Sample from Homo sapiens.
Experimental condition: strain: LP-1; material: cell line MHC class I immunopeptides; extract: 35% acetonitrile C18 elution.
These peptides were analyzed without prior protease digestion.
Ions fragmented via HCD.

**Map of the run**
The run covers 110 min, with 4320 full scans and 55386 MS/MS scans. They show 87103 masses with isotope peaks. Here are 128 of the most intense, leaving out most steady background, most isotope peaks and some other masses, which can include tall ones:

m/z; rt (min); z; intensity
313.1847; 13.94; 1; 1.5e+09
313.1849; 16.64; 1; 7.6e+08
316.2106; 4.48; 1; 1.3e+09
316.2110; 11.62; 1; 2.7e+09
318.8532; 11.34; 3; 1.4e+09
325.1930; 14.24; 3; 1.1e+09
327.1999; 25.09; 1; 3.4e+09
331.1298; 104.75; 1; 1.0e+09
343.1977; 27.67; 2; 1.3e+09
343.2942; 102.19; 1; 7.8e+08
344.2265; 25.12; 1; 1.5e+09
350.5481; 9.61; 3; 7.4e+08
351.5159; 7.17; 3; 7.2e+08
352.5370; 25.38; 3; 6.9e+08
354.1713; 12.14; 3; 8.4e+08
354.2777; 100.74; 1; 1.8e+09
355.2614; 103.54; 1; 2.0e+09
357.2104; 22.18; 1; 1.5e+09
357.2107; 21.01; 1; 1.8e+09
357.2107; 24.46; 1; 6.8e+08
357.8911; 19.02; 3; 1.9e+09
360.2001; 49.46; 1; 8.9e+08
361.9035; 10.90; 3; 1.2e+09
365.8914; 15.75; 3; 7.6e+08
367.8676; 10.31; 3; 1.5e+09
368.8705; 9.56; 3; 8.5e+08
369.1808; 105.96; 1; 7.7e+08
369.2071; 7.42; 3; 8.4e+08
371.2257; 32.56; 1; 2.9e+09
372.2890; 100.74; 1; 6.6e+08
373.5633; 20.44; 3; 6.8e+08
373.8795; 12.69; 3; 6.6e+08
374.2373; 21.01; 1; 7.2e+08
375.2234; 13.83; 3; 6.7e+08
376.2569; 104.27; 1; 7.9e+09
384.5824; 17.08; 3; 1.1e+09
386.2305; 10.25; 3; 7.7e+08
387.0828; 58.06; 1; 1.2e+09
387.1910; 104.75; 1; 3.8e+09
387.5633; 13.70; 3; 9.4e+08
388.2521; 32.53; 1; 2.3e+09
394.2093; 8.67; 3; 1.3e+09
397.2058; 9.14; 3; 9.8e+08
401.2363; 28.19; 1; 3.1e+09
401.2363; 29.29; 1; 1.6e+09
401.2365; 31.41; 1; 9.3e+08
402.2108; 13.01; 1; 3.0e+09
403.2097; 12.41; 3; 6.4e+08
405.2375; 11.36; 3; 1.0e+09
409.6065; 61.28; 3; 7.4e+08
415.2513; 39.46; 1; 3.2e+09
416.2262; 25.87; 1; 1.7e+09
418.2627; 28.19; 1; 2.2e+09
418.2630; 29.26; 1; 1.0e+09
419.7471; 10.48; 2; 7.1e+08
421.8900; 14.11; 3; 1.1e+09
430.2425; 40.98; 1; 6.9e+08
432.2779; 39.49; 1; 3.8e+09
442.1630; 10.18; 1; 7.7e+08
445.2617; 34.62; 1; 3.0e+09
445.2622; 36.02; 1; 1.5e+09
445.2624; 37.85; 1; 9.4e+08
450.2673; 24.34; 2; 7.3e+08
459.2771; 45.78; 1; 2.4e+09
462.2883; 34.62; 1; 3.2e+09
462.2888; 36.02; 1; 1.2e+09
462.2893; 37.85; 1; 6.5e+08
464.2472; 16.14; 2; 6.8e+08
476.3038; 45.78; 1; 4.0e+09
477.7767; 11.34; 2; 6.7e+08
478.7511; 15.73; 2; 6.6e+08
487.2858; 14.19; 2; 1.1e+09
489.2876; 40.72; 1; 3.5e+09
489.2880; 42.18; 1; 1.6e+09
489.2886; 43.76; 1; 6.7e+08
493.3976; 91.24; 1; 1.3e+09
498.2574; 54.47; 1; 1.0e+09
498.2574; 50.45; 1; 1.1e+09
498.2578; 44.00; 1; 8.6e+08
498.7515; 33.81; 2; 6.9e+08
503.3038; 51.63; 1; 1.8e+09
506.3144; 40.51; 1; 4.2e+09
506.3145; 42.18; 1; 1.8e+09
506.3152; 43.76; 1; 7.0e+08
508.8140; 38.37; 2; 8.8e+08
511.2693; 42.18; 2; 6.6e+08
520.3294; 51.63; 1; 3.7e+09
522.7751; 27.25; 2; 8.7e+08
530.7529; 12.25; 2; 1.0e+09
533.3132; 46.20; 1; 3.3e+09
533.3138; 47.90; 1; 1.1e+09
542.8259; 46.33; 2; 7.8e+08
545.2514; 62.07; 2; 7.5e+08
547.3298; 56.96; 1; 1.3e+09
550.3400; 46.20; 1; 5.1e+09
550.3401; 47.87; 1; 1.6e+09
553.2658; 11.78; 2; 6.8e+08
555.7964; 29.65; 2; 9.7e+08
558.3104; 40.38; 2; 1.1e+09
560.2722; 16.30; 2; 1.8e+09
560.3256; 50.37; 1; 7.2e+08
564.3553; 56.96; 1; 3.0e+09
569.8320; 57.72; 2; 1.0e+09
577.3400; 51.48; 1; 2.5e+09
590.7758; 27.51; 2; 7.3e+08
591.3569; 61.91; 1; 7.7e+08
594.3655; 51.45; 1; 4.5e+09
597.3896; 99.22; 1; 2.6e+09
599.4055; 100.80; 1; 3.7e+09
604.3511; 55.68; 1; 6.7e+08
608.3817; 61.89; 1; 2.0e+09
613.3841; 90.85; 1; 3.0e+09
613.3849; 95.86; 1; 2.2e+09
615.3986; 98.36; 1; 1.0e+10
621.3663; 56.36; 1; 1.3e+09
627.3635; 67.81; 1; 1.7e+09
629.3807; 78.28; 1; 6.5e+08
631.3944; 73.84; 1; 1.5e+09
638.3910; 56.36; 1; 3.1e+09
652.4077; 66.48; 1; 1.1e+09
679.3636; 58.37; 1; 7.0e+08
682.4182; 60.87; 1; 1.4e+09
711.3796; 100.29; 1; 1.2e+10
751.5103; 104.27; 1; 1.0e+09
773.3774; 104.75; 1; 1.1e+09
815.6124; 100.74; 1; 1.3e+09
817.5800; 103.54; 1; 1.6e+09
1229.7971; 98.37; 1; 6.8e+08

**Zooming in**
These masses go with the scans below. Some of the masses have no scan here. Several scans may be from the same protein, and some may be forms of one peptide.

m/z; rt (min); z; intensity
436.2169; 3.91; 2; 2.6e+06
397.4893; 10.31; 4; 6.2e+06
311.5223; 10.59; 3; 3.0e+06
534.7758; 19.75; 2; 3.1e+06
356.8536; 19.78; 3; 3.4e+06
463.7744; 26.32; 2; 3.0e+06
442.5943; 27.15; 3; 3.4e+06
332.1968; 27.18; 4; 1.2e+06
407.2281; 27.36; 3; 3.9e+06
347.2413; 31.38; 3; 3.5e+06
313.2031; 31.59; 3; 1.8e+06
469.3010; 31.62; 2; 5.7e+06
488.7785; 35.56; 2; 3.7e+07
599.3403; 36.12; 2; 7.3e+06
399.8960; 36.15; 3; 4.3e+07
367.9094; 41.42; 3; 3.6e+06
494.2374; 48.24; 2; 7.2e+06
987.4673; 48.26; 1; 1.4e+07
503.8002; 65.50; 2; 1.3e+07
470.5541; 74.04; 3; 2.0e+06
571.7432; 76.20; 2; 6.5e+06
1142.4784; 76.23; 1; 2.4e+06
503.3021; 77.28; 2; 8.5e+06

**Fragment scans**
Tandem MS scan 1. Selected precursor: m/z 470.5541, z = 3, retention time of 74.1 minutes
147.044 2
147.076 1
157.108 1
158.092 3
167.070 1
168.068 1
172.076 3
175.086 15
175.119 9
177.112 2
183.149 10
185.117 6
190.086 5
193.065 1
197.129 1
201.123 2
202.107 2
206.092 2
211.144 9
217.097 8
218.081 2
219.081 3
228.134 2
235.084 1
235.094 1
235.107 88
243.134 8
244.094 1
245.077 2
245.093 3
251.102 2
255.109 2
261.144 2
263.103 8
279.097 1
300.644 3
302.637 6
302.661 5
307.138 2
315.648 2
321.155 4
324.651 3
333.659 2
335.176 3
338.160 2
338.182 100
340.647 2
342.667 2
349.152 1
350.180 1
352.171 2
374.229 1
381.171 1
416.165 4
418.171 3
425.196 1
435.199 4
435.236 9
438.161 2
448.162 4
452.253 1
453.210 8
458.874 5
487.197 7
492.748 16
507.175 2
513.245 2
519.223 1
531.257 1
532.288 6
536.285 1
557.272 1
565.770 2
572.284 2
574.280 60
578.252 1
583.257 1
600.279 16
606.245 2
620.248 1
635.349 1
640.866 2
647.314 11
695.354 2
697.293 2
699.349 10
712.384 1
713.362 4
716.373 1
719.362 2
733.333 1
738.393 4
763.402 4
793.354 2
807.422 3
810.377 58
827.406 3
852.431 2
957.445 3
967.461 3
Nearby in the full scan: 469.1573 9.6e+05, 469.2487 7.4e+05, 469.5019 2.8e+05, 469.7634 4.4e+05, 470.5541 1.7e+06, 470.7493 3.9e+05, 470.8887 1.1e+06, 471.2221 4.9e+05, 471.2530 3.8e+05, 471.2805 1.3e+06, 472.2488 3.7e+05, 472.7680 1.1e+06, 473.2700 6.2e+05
Match: DFYDRLFDYR (0.99)
From: RNA-binding protein Raly (RALY, Q9UKM9)
Marked peaks:
mz,ion
157.108,y(1)-H2O+
158.092,y(1)-NH3+
175.119,y(1)+
235.107,a(2)+
245.093,b(2)-H2O+
251.102,internal-YD-CO
263.103,b(2)+
279.097,internal-YD
300.644,y(4)++
321.155,y(2)-NH3+
338.182,y(2)+
349.152,b(5)++
435.199,y(3)-H2O+
435.236,y(6)++
453.210,y(3)+
492.748,y(7)++
532.288,internal-DRLF
565.770,y(8)-NH3++
574.280,y(8)++
583.257,y(4)-NH3+
600.279,y(4)+
695.354,y(5)-H2O+
697.293,b(5)+
713.362,y(5)+
793.354,b(6)-NH3+
810.377,b(6)+
852.431,y(6)-NH3+
957.445,b(7)+
967.461,y(7)-NH3+

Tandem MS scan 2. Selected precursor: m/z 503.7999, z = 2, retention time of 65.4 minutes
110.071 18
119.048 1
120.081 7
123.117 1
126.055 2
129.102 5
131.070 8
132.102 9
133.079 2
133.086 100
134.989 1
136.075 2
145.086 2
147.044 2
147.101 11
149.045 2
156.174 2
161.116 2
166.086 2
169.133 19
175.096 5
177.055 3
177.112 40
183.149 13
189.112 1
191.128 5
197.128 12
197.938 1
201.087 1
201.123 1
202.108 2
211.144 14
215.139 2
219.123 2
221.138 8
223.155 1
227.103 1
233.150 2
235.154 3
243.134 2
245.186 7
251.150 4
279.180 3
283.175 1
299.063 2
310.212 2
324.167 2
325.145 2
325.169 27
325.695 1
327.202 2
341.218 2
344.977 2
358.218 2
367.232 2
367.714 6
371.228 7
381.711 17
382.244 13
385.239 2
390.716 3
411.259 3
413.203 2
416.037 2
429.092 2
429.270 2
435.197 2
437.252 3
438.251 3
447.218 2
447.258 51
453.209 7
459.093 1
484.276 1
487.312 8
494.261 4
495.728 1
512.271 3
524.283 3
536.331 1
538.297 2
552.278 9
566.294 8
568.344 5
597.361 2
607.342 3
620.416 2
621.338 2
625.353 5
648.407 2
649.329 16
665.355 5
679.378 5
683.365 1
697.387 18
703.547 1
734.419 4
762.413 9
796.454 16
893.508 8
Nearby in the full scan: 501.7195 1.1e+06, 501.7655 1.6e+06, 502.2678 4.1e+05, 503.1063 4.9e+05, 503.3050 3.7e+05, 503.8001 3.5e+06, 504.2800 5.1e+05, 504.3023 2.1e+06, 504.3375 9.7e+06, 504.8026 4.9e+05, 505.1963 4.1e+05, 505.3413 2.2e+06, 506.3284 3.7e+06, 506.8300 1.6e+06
Match: LPVESVHIL (0.99)
From: Mitotic checkpoint serine/threonine-protein kinase BUB1 (BUB1, O43683)
Marked peaks:
mz,ion
110.071,imm(H)
132.102,y(1)+
183.149,a(2)+
211.144,b(2)+
245.186,y(2)+
310.212,b(3)+
324.167,internal-SVH
381.711,b(7)++
382.244,y(3)+
413.203,internal-PVES
437.252,internal-SVHI
438.251,b(8)++
447.258,y(8)++
453.209,internal-ESVH
512.271,internal-PVESV
568.344,y(5)+
597.361,a(6)+
607.342,b(6)-H2O+
625.353,b(6)+
649.329,internal-PVESVH
679.378,y(6)-H2O+
697.387,y(6)+
734.419,a(7)+
762.413,b(7)+
796.454,y(7)+
893.508,y(8)+

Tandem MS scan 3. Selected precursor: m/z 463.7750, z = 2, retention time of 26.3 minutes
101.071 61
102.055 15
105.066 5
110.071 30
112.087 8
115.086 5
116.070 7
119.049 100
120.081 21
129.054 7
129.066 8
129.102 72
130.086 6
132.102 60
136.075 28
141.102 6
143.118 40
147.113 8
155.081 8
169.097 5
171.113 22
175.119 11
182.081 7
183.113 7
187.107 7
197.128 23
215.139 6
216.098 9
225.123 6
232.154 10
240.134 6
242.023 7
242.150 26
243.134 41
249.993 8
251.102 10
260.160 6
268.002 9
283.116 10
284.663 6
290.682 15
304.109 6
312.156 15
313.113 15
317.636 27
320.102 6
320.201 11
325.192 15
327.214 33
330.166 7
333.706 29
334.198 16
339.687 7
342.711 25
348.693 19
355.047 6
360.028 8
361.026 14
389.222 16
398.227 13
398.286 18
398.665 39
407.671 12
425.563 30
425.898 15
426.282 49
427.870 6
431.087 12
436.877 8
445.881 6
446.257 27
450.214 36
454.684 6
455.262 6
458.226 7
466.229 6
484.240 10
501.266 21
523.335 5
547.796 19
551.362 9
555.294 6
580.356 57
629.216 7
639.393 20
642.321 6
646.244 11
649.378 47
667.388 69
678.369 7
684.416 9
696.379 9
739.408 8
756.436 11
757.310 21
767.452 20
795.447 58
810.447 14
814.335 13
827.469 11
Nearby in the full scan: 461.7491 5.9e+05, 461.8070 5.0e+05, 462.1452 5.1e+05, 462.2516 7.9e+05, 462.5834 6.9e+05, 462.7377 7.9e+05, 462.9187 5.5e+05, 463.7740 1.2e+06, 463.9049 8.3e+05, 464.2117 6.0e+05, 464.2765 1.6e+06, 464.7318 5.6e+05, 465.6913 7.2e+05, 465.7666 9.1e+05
Match: VARVPGSQL (0.99)
From: Lysine-specific demethylase PHF2 (PHF2, O75151)
Marked peaks:
mz,ion
101.071,imm(Q)
112.087,imm(R-NH3)
132.102,y(1)+
143.118,a(2)+
171.113,b(2)+
242.150,y(2)-H2O+
243.134,y(2)-NH3+
260.160,y(2)+
290.682,b(6)++
325.192,b(7)-H2O++
327.214,b(3)+
330.166,y(3)-NH3+
334.198,b(7)++
389.222,b(8)-H2O++
398.227,b(8)++
398.286,a(4)+
426.282,b(4)+
455.262,precursor-NH3++
484.240,y(5)-NH3+
501.266,y(5)+
523.335,b(5)+
580.356,b(6)+
639.393,a(7)+
649.378,b(7)-H2O+
667.388,b(7)+
739.408,y(7)-NH3+
756.436,y(7)+
767.452,a(8)+
795.447,b(8)+
810.447,y(8)-NH3+
827.469,y(8)+

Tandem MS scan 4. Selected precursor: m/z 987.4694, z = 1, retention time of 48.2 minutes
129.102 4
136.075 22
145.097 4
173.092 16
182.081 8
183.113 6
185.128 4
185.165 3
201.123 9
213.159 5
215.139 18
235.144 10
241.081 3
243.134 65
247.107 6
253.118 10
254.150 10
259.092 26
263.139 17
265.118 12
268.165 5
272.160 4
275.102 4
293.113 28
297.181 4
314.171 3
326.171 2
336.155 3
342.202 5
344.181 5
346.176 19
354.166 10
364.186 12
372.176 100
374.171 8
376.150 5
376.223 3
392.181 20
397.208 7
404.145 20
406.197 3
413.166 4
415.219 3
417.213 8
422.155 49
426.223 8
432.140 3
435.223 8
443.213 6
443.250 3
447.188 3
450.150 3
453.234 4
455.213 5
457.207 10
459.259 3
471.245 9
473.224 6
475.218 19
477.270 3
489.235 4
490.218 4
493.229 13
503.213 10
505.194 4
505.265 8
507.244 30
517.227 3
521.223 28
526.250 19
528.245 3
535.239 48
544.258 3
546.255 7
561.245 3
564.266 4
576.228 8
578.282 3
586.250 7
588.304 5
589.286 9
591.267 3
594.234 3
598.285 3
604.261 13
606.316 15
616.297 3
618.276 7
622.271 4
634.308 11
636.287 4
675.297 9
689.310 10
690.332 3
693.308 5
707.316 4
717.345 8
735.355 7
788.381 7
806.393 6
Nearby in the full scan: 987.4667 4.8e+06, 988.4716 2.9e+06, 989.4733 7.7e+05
Match: IEEYVTAY (0.99)
From: Histone-lysine N-methyltransferase SETDB1 (SETDB1, Q15047)
Marked peaks:
mz,ion
136.075,imm(Y)
182.081,y(1)+
215.139,a(2)+
243.134,b(2)+
253.118,y(2)+
254.150,internal-VTA-H2O
272.160,internal-VTA
336.155,y(3)-H2O+
344.181,a(3)+
346.176,internal-YVT-H2O
354.166,y(3)+
364.186,internal-YVT
372.176,b(3)+
374.171,internal-EYV-H2O
392.181,internal-EYV
404.145,internal-EEY-H2O
422.155,internal-EEY
435.223,y(4)-H2O+
453.234,y(4)+
493.229,internal-EYVT
507.244,a(4)+
517.227,b(4)-H2O+
521.223,internal-EEYV
535.239,b(4)+
598.285,y(5)-H2O+
606.316,a(5)+
616.297,y(5)+
634.308,b(5)+
717.345,b(6)-H2O+
735.355,b(6)+
788.381,b(7)-H2O+
806.393,b(7)+

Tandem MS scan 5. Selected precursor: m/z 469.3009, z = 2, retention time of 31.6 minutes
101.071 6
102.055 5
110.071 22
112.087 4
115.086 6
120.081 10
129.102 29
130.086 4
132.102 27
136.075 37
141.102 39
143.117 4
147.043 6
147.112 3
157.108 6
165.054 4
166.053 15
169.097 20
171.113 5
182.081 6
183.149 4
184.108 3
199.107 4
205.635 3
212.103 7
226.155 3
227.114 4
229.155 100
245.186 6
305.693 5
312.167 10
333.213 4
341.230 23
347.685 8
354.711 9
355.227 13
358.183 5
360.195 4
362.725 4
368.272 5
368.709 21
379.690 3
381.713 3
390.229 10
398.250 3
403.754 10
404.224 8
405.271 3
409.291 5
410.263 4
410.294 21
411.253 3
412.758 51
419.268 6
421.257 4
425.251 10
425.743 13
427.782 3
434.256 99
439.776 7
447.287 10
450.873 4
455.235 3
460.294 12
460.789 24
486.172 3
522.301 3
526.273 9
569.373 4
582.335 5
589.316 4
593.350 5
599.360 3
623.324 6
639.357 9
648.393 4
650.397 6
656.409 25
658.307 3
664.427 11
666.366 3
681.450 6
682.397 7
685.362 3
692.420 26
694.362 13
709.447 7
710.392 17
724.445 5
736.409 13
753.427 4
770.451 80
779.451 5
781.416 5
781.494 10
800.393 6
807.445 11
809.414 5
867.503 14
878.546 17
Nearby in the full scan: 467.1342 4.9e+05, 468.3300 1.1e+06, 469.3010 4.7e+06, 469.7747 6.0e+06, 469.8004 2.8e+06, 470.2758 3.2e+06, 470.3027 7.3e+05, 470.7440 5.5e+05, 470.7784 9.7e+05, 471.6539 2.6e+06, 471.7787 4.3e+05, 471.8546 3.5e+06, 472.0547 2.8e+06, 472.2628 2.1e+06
Match: RPRVTVPL (0.95)
From: RNA-binding protein Raly (RALY, Q9UKM9)
Marked peaks:
mz,ion
112.087,imm(R-NH3)
132.102,y(1)+
229.155,y(2)+
305.693,b(5)++
355.227,b(6)++
403.754,b(7)++
410.263,b(3)+
460.294,precursor-H2O++
460.789,precursor-NH3++
593.350,b(5)-NH3+
650.397,internal-PRVTVP
681.450,a(6)+
692.420,b(6)-NH3+
709.447,b(6)+
781.494,y(7)+

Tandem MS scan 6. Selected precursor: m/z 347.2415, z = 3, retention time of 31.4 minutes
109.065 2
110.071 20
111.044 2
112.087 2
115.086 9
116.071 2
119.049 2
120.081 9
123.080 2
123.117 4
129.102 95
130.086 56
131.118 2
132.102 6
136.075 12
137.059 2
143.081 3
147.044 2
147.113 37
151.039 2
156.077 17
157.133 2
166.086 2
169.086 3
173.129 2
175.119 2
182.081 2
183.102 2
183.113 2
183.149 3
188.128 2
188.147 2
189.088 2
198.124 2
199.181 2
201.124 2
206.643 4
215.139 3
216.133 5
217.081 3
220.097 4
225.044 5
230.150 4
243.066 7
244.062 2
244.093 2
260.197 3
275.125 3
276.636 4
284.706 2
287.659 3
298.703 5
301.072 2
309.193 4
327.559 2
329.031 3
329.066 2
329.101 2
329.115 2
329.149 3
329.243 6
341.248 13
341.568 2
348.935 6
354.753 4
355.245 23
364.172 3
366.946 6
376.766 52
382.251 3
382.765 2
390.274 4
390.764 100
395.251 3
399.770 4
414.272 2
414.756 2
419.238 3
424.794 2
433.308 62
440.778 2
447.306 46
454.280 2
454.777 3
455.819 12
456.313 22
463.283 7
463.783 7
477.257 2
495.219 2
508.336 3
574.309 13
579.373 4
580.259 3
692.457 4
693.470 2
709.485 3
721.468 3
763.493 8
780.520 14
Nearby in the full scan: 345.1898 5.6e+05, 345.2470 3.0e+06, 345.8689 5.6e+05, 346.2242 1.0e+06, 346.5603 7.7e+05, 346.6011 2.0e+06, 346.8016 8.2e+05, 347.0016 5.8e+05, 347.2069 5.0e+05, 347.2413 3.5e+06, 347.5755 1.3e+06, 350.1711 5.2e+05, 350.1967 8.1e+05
Match: RVRIALALK (0.99)
From: Maleylacetoacetate isomerase (GSTZ1, O43708)
Marked peaks:
mz,ion
112.087,imm(R-NH3)
120.081,b(2)-NH3++
129.102,y(1)-H2O+
130.086,y(1)-NH3+
147.113,y(1)+
206.643,b(3)++
260.197,y(2)+
298.703,b(5)++
341.568,precursor-NH3+++
355.245,b(6)++
382.251,b(7)-NH3++
390.764,b(7)++
395.251,b(3)-NH3+
447.306,b(8)++
508.336,b(4)-NH3+
579.373,b(5)-NH3+
692.457,b(6)-NH3+
709.485,b(6)+
763.493,b(7)-NH3+
780.520,b(7)+

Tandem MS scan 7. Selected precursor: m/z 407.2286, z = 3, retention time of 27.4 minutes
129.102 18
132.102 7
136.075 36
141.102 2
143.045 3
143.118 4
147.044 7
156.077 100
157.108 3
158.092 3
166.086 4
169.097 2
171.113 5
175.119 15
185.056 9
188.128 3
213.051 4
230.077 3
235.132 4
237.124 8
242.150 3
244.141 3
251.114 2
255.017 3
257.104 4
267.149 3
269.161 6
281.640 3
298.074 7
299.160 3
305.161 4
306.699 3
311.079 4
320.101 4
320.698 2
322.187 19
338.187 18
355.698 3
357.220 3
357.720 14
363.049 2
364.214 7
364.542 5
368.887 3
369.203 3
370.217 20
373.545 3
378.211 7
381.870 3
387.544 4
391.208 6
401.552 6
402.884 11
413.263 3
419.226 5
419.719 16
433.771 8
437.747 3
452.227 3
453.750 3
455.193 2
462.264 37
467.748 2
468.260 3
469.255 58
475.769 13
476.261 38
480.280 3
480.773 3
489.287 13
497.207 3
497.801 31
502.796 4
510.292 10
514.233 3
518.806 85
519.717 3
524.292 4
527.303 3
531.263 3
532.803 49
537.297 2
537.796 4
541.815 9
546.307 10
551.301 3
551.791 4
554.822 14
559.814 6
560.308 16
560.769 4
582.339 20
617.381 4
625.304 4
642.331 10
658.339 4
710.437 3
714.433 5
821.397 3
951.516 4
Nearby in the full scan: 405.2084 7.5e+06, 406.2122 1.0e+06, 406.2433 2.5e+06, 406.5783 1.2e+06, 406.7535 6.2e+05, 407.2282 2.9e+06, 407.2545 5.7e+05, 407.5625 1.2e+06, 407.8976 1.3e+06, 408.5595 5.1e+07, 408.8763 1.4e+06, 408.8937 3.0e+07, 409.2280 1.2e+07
Match: RSFQRYLLH (0.99)
From: tRNA-specific adenosine deaminase 1 (ADAT1, Q9BUB4)
Marked peaks:
mz,ion
136.075,imm(Y)
156.077,y(1)+
244.141,b(2)+
269.161,y(2)+
338.187,b(5)++
391.208,b(3)+
401.552,precursor-NH3+++
419.719,b(6)++
467.748,b(7)-NH3++
476.261,b(7)++
524.292,b(8)-NH3++
532.803,b(8)++
658.339,b(5)-NH3+
821.397,b(6)-NH3+
951.516,b(7)+

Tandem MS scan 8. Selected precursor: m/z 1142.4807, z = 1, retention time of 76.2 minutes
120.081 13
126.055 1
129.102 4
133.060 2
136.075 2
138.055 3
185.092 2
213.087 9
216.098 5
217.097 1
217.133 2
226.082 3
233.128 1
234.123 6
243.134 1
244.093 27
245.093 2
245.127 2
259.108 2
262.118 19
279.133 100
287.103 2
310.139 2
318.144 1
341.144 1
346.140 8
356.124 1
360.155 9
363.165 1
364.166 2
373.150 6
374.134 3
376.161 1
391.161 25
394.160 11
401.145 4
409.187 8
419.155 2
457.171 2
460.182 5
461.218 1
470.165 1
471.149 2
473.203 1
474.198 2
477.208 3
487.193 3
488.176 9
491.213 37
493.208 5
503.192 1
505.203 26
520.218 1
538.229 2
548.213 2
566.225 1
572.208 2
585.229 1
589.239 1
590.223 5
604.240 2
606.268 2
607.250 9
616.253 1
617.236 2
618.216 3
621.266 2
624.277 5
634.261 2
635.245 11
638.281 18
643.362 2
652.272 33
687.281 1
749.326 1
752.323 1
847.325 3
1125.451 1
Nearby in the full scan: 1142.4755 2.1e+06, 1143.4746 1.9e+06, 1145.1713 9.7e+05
Match: NEFNFPDPY (0.99)
From: 4'-phosphopantetheine phosphatase (PANK4, Q9NVE7)
Marked peaks:
mz,ion
120.081,imm(F)
136.075,imm(Y)
185.092,internal-PD-CO
213.087,internal-PD
216.098,a(2)+
217.133,internal-FP-CO
234.123,internal-FN-CO
244.093,b(2)+
245.127,internal-FP
262.118,internal-FN
279.133,y(2)+
310.139,internal-PDP
360.155,internal-FPD
363.165,a(3)+
391.161,b(3)+
394.160,y(3)+
409.187,internal-FNF
473.203,y(4)-H2O+
474.198,internal-NFPD
477.208,a(4)+
487.193,b(4)-H2O+
488.176,b(4)-NH3+
491.213,y(4)+
505.203,b(4)+
538.229,internal-EFNF
624.277,a(5)+
634.261,b(5)-H2O+
635.245,b(5)-NH3+
638.281,y(5)+
652.272,b(5)+
749.326,b(6)+
752.323,y(6)+
847.325,b(7)-NH3+
1125.451,precursor-NH3+

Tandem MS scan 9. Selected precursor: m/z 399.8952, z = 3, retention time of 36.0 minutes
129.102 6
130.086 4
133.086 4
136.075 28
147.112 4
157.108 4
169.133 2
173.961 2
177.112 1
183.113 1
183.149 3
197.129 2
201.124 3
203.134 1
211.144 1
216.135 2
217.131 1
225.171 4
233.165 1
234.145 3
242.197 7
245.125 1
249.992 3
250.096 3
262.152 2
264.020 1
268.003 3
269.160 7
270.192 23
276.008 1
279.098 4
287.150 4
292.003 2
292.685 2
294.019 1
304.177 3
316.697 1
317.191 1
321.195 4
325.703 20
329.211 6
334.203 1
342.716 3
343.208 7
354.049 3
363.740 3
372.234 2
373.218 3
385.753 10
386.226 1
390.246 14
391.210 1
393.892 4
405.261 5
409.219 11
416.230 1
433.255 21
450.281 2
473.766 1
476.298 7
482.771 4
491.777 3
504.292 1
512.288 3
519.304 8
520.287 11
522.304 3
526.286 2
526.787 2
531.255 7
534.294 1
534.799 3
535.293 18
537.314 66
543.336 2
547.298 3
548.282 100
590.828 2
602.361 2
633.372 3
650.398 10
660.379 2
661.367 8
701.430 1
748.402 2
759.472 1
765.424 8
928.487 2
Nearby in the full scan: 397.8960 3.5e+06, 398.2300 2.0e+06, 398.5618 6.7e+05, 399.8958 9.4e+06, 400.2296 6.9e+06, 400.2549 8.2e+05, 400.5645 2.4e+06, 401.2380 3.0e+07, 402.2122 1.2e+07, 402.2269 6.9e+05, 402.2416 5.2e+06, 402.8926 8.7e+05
Match: RIYDIFRSK (0.99)
From: AMP deaminase 3 (AMPD3, Q01432)
Marked peaks:
mz,ion
129.102,y(1)-H2O+
130.086,y(1)-NH3+
136.075,imm(Y)
147.112,y(1)+
216.135,y(2)-H2O+
217.131,b(3)++
234.145,y(2)+
242.197,a(2)+
269.160,y(4)++
270.192,b(2)+
279.098,internal-YD
304.177,internal-FR
316.697,y(5)-H2O++
317.191,y(5)-NH3++
325.703,y(5)++
372.234,y(3)-H2O+
373.218,y(3)-NH3+
390.246,y(3)+
391.210,internal-FRS
393.892,precursor-H2O+++
405.261,a(3)+
416.230,b(3)-NH3+
433.255,b(3)+
473.766,b(7)-H2O++
482.771,b(7)++
504.292,internal-IFRS
512.288,y(8)-H2O++
519.304,y(4)-H2O+
520.287,y(4)-NH3+
526.286,b(8)++
526.787,b(8)++ isotope
531.255,b(4)-NH3+
537.314,y(4)+
548.282,b(4)+
633.372,y(5)-NH3+
650.398,y(5)+
661.367,b(5)+
748.402,y(6)-NH3+
765.424,y(6)+
928.487,y(7)+

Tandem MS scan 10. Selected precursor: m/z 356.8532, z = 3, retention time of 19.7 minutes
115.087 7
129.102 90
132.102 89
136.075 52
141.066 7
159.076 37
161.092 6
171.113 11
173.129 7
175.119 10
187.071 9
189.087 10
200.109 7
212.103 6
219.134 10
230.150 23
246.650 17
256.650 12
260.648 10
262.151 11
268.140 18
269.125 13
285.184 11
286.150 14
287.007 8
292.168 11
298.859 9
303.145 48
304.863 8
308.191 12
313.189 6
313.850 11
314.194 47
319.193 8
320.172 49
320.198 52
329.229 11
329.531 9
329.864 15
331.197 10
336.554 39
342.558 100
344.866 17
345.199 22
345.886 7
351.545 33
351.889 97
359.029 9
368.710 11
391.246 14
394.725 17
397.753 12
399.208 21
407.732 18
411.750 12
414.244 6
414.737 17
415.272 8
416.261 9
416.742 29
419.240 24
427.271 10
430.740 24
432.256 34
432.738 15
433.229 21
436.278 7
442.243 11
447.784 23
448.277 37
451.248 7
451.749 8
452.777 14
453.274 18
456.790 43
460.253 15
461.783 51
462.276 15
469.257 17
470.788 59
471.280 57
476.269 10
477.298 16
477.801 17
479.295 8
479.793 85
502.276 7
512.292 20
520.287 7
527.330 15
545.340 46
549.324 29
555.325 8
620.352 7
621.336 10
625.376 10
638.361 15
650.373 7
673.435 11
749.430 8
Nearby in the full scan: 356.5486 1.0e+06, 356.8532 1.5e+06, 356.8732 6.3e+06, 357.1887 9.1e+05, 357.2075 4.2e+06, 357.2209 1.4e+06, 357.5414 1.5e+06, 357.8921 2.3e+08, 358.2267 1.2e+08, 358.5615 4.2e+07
Match: DAQEILHSR (0.90)
From: Protein transport protein Sec23A (SEC23A, Q15436)
Marked peaks:
mz,ion
159.076,a(2)+
175.119,y(1)+
187.071,b(2)+
200.109,y(3)++
256.650,y(4)++
262.151,y(2)+
313.189,y(5)++
368.710,y(6)-H2O++
399.208,y(3)+
432.738,y(7)-H2O++
433.229,y(7)-NH3++
512.292,y(4)+
625.376,y(5)+
Likely co-fragmented peptide: YRVTTKTSL, 3+, precursor 356.87. Ions: y(1)+ 132.102, y(2)+ 219.134, b(2)+ 320.172, b(3)+ 419.240, y(4)+ 448.277, b(4)+ 520.287, y(5)+ 549.324, b(5)+ 621.336, y(6)+ 650.373, b(6)+ 749.430

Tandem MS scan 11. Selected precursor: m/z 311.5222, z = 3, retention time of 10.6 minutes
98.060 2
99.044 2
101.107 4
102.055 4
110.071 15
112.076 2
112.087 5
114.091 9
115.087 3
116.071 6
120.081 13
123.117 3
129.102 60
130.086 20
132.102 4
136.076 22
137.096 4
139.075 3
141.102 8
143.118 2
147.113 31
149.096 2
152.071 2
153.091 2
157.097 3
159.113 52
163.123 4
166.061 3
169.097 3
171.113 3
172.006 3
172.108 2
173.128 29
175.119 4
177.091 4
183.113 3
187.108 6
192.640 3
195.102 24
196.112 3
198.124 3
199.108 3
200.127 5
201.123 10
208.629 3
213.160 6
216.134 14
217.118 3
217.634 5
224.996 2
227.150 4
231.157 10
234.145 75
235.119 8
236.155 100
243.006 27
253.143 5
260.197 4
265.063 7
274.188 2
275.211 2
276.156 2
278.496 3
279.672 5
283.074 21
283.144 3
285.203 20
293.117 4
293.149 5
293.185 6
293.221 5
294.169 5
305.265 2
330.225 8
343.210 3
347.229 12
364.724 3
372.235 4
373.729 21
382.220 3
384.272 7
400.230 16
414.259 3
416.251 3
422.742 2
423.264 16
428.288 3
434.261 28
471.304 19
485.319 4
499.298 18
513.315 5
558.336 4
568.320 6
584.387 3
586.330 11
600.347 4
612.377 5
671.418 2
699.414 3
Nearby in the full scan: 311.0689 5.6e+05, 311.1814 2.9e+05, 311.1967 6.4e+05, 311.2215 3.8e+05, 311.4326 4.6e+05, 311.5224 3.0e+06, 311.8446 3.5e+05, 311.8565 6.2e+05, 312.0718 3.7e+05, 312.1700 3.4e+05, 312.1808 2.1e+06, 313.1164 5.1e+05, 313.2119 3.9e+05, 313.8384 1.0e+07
Match: SVRGVSISK (0.99)
From: Mitogen-activated protein kinase kinase kinase 5 (MAP3K5, Q99683)
Marked peaks:
mz,ion
101.107,imm(K)
112.087,imm(R-NH3)
129.102,y(1)-H2O+
130.086,y(1)-NH3+
147.113,y(1)+
159.113,a(2)+
169.097,b(2)-H2O+
172.108,b(3)++
187.108,b(2)+
208.629,y(4)-H2O++
216.134,y(2)-H2O+
217.118,y(2)-NH3+
217.634,y(4)++
234.145,y(2)+
343.210,b(3)+
347.229,y(3)+
364.724,y(7)-H2O++
372.235,a(4)+
373.729,y(7)++
382.220,b(4)-H2O+
400.230,b(4)+
414.259,y(8)-H2O++
416.251,y(4)-H2O+
423.264,y(8)++
434.261,y(4)+
471.304,a(5)+
499.298,b(5)+
558.336,a(6)+
568.320,b(6)-H2O+
586.330,b(6)+
671.418,a(7)+
699.414,b(7)+

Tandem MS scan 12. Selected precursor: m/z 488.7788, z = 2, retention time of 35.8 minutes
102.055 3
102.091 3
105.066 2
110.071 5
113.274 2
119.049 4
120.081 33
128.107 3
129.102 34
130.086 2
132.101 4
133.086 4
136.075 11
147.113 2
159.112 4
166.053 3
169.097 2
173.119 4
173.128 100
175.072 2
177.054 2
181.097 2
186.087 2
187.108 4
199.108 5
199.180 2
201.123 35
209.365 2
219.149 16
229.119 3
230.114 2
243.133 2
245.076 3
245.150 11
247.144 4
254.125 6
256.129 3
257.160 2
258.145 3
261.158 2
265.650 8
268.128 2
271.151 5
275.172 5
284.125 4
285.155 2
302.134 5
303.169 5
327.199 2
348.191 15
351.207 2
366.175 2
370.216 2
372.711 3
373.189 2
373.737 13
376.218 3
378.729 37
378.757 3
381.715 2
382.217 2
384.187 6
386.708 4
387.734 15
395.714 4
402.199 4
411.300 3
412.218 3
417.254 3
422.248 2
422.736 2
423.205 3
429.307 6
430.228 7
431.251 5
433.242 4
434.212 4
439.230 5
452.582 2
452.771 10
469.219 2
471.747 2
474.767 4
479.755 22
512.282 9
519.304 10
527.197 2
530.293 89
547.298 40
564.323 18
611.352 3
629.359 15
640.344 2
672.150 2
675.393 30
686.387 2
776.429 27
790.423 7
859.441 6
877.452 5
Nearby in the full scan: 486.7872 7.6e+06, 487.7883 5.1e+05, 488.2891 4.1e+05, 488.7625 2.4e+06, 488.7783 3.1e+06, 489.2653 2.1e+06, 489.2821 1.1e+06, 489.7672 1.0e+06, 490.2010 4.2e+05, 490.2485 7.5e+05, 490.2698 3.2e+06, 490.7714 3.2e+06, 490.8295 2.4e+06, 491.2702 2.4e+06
Match: SIFVPGTQK (0.99)
From: tRNA-specific adenosine deaminase 1 (ADAT1, Q9BUB4)
Marked peaks:
mz,ion
120.081,imm(F)
129.102,y(1)-H2O+
130.086,y(1)-NH3+
147.113,y(1)+
173.128,a(2)+
201.123,b(2)+
219.149,internal-FV-CO
230.114,internal-TQ
247.144,internal-FV
256.129,internal-PGT
257.160,y(2)-H2O+
258.145,y(2)-NH3+
261.158,internal-IF
265.650,y(5)++
275.172,y(2)+
348.191,b(3)+
376.218,y(3)+
384.187,internal-PGTQ
433.242,y(4)+
512.282,y(5)-H2O+
530.293,y(5)+
611.352,y(6)-H2O+
629.359,y(6)+
776.429,y(7)+

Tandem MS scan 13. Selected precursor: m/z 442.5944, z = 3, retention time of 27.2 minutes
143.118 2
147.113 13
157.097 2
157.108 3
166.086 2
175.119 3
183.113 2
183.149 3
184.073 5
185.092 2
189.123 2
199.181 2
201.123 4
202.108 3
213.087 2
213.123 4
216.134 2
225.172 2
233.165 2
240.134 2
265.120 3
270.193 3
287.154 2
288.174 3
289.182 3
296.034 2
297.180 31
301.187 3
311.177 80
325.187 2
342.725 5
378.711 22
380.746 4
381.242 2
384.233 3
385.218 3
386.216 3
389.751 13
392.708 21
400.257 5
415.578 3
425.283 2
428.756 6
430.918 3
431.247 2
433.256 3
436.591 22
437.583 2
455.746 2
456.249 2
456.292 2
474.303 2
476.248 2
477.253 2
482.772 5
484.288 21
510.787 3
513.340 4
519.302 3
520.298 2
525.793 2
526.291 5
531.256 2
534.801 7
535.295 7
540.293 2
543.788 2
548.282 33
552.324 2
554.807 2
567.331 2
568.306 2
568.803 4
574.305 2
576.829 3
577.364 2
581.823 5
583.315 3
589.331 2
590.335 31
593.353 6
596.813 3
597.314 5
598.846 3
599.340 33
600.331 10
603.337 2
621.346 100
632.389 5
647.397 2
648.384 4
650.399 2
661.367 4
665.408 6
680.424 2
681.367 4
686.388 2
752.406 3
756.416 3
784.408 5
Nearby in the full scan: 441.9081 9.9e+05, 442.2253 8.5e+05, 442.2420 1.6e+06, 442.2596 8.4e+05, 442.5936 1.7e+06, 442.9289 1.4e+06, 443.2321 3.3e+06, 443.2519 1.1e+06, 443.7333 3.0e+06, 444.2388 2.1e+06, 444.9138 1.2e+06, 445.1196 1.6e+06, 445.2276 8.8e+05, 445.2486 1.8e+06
Relative to scan 9, this peptide measures about 128.10 Da heavier. Recurring here: scan 9's b(2)+, b(3)+, b(4)+, b(5)+, b(7)++, b(8)++ and y(1)+. Moved by the same mass, divided by the ion's charge: that scan's y(4)+ to 665.408 (y(5)+ here), y(5)++ to 389.751 (y(6)++ here).
Match: RIYDIFRSKK (0.99)
From: AMP deaminase 3 (AMPD3, Q01432)
Marked peaks:
mz,ion
147.113,y(1)+
270.193,b(2)+
380.746,y(6)-H2O++
389.751,y(6)++
433.256,b(3)+
436.591,precursor-H2O+++
482.772,b(7)++
519.302,internal-FRSK
526.291,b(8)++
531.256,b(4)-NH3+
548.282,b(4)+
576.829,y(9)-NH3++
581.823,b(9)-NH3++
590.335,b(9)++
647.397,y(5)-H2O+
648.384,y(5)-NH3+
661.367,b(5)+
665.408,y(5)+

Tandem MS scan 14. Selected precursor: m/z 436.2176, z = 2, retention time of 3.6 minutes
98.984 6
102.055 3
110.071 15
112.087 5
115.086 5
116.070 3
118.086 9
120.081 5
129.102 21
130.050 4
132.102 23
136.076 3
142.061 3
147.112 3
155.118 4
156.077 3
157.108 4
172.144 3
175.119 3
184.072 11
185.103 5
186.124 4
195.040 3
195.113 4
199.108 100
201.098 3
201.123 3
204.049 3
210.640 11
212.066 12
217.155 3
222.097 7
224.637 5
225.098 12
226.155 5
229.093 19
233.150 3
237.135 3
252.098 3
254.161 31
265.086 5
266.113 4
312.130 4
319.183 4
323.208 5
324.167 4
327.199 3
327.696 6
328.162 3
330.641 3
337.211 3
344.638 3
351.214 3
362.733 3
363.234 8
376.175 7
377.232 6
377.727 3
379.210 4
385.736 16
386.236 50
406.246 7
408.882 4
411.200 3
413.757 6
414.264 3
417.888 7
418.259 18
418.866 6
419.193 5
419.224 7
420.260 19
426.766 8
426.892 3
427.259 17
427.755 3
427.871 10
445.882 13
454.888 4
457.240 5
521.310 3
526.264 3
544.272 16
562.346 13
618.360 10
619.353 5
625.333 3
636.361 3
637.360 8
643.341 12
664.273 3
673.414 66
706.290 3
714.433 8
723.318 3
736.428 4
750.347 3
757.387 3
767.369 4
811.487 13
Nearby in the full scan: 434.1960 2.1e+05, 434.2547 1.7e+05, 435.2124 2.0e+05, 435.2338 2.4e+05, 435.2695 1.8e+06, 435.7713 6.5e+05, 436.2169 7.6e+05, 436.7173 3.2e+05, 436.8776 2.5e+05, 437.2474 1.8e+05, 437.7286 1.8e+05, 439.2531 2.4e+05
Match: NNVSHSTL (0.90)
From: Condensin-2 complex subunit D3 (NCAPD3, P42695)
Marked peaks:
mz,ion
110.071,imm(H)
132.102,y(1)+
201.098,a(2)+
212.066,b(2)-NH3+
229.093,b(2)+
233.150,y(2)+
328.162,b(3)+
457.240,y(4)+
526.264,y(5)-H2O+
544.272,y(5)+
625.333,y(6)-H2O+
643.341,y(6)+
757.387,y(7)+

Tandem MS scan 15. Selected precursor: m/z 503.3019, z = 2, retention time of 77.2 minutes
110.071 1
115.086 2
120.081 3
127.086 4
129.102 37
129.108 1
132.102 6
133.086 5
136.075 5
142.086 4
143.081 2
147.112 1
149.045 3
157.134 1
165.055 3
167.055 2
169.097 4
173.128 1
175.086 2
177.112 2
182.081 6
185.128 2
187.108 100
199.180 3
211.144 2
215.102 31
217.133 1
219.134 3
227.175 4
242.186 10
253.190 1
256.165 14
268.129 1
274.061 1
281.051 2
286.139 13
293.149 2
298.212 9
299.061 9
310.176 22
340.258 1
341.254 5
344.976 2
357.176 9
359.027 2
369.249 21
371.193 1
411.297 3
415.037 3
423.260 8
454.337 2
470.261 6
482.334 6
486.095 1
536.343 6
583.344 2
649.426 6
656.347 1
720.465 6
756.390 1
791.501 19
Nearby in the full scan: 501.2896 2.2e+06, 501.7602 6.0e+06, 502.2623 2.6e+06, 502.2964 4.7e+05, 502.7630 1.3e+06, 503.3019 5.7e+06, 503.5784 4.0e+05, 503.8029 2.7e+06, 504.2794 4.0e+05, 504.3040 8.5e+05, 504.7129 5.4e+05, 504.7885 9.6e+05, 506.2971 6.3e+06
Match: DVAALLIKY (0.99)
From: Poly [ADP-ribose] polymerase tankyrase-2 (TNKS2, Q9H2K2)
Marked peaks:
mz,ion
115.086,internal-AA-CO
136.075,imm(Y)
143.081,internal-AA
157.134,internal-AL-CO
182.081,y(1)+
185.128,internal-AL
187.108,a(2)+
199.180,internal-LL-CO
215.102,b(2)+
227.175,internal-LL
242.186,internal-IK
256.165,internal-AAL
268.129,b(3)-H2O+
286.139,b(3)+
293.149,y(2)-NH3+
298.212,internal-ALL
310.176,y(2)+
340.258,internal-LLI
357.176,b(4)+
369.249,internal-AALL
411.297,internal-ALLI
423.260,y(3)+
470.261,b(5)+
536.343,y(4)+
583.344,b(6)+
649.426,y(5)+
720.465,y(6)+
791.501,y(7)+

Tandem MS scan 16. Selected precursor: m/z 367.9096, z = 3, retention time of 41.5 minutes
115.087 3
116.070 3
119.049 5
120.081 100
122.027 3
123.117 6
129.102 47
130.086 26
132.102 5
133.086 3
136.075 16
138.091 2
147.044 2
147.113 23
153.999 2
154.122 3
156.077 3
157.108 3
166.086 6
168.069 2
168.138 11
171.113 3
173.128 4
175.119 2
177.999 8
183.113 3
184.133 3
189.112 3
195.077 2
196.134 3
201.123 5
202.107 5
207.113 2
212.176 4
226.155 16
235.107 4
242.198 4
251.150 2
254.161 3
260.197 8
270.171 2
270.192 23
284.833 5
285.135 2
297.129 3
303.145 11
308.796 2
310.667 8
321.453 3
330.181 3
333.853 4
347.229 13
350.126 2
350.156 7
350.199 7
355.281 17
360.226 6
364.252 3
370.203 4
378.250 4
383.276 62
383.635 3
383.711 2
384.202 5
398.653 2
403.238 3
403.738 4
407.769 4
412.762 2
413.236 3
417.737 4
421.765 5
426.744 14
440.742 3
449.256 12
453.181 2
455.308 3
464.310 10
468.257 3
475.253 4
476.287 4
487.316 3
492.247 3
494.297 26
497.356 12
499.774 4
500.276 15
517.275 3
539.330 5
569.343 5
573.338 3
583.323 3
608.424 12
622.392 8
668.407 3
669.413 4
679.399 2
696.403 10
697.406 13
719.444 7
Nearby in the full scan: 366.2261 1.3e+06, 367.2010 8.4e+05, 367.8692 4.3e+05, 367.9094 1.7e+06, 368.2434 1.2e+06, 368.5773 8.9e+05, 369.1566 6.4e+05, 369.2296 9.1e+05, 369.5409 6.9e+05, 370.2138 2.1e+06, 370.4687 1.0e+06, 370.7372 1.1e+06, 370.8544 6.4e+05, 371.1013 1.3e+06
Match: RLLPKFSLK (0.99)
From: Condensin-2 complex subunit D3 (NCAPD3, P42695)
Marked peaks:
mz,ion
120.081,imm(F)
129.102,y(1)-H2O+
130.086,y(1)-NH3+
147.113,y(1)+
173.128,internal-SL-CO
183.113,internal-SL-H2O
201.123,internal-SL
207.113,internal-FS-CO
226.155,internal-PK
235.107,internal-FS
242.198,a(2)+
260.197,y(2)+
270.192,b(2)+
347.229,y(3)+
355.281,a(3)+
360.226,y(6)++
378.250,b(6)++
383.276,b(3)+
412.762,b(7)-H2O++
421.765,b(7)++
476.287,y(4)-H2O+
494.297,y(4)+
573.338,internal-PKFSL
608.424,b(5)+
622.392,y(5)+
719.444,y(6)+

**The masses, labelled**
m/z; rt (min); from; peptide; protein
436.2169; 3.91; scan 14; NNVSHSTL; NCAPD3
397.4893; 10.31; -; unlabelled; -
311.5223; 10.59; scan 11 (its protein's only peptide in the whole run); SVRGVSISK; MAP3K5 (rests on one peptide)
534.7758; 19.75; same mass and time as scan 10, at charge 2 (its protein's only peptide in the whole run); DAQEILHSR; SEC23A (rests on one peptide)
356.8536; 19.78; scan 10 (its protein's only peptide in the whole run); DAQEILHSR; SEC23A (rests on one peptide)
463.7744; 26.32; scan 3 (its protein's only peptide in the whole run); VARVPGSQL; PHF2 (rests on one peptide)
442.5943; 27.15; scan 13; RIYDIFRSKK; AMPD3
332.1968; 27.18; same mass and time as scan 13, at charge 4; RIYDIFRSKK; AMPD3
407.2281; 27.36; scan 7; RSFQRYLLH; ADAT1
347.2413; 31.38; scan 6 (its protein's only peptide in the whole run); RVRIALALK; GSTZ1 (rests on one peptide)
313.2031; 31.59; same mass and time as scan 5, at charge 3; RPRVTVPL; RALY
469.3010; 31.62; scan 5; RPRVTVPL; RALY
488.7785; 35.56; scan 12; SIFVPGTQK; ADAT1
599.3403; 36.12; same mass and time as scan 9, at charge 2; RIYDIFRSK; AMPD3
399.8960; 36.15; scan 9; RIYDIFRSK; AMPD3
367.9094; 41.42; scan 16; RLLPKFSLK; NCAPD3
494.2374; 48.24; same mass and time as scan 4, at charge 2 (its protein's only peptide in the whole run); IEEYVTAY; SETDB1 (rests on one peptide)
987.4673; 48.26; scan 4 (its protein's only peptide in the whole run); IEEYVTAY; SETDB1 (rests on one peptide)
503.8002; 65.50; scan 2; LPVESVHIL; BUB1
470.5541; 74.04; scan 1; DFYDRLFDYR; RALY
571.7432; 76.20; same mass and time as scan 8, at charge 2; NEFNFPDPY; PANK4
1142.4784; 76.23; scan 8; NEFNFPDPY; PANK4
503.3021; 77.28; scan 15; DVAALLIKY; TNKS2

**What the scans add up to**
- Scans 1 and 5: 2 peptides of RNA-binding protein Raly (RALY, Q9UKM9). These scans cover residues 122-131 and 147-154 of its 306 residues.
- Scans 7 and 12: 2 peptides of tRNA-specific adenosine deaminase 1 (ADAT1, Q9BUB4). These scans cover residues 94-102 and 114-122 of its 502 residues.
- Scans 9 and 13: 2 peptides of AMP deaminase 3 (AMPD3, Q01432). These scans cover residues 475-484 of its 767 residues.
- Scans 14 and 16: 2 peptides of Condensin-2 complex subunit D3 (NCAPD3, P42695). These scans cover residues 82-89 and 225-233 of its 1498 residues.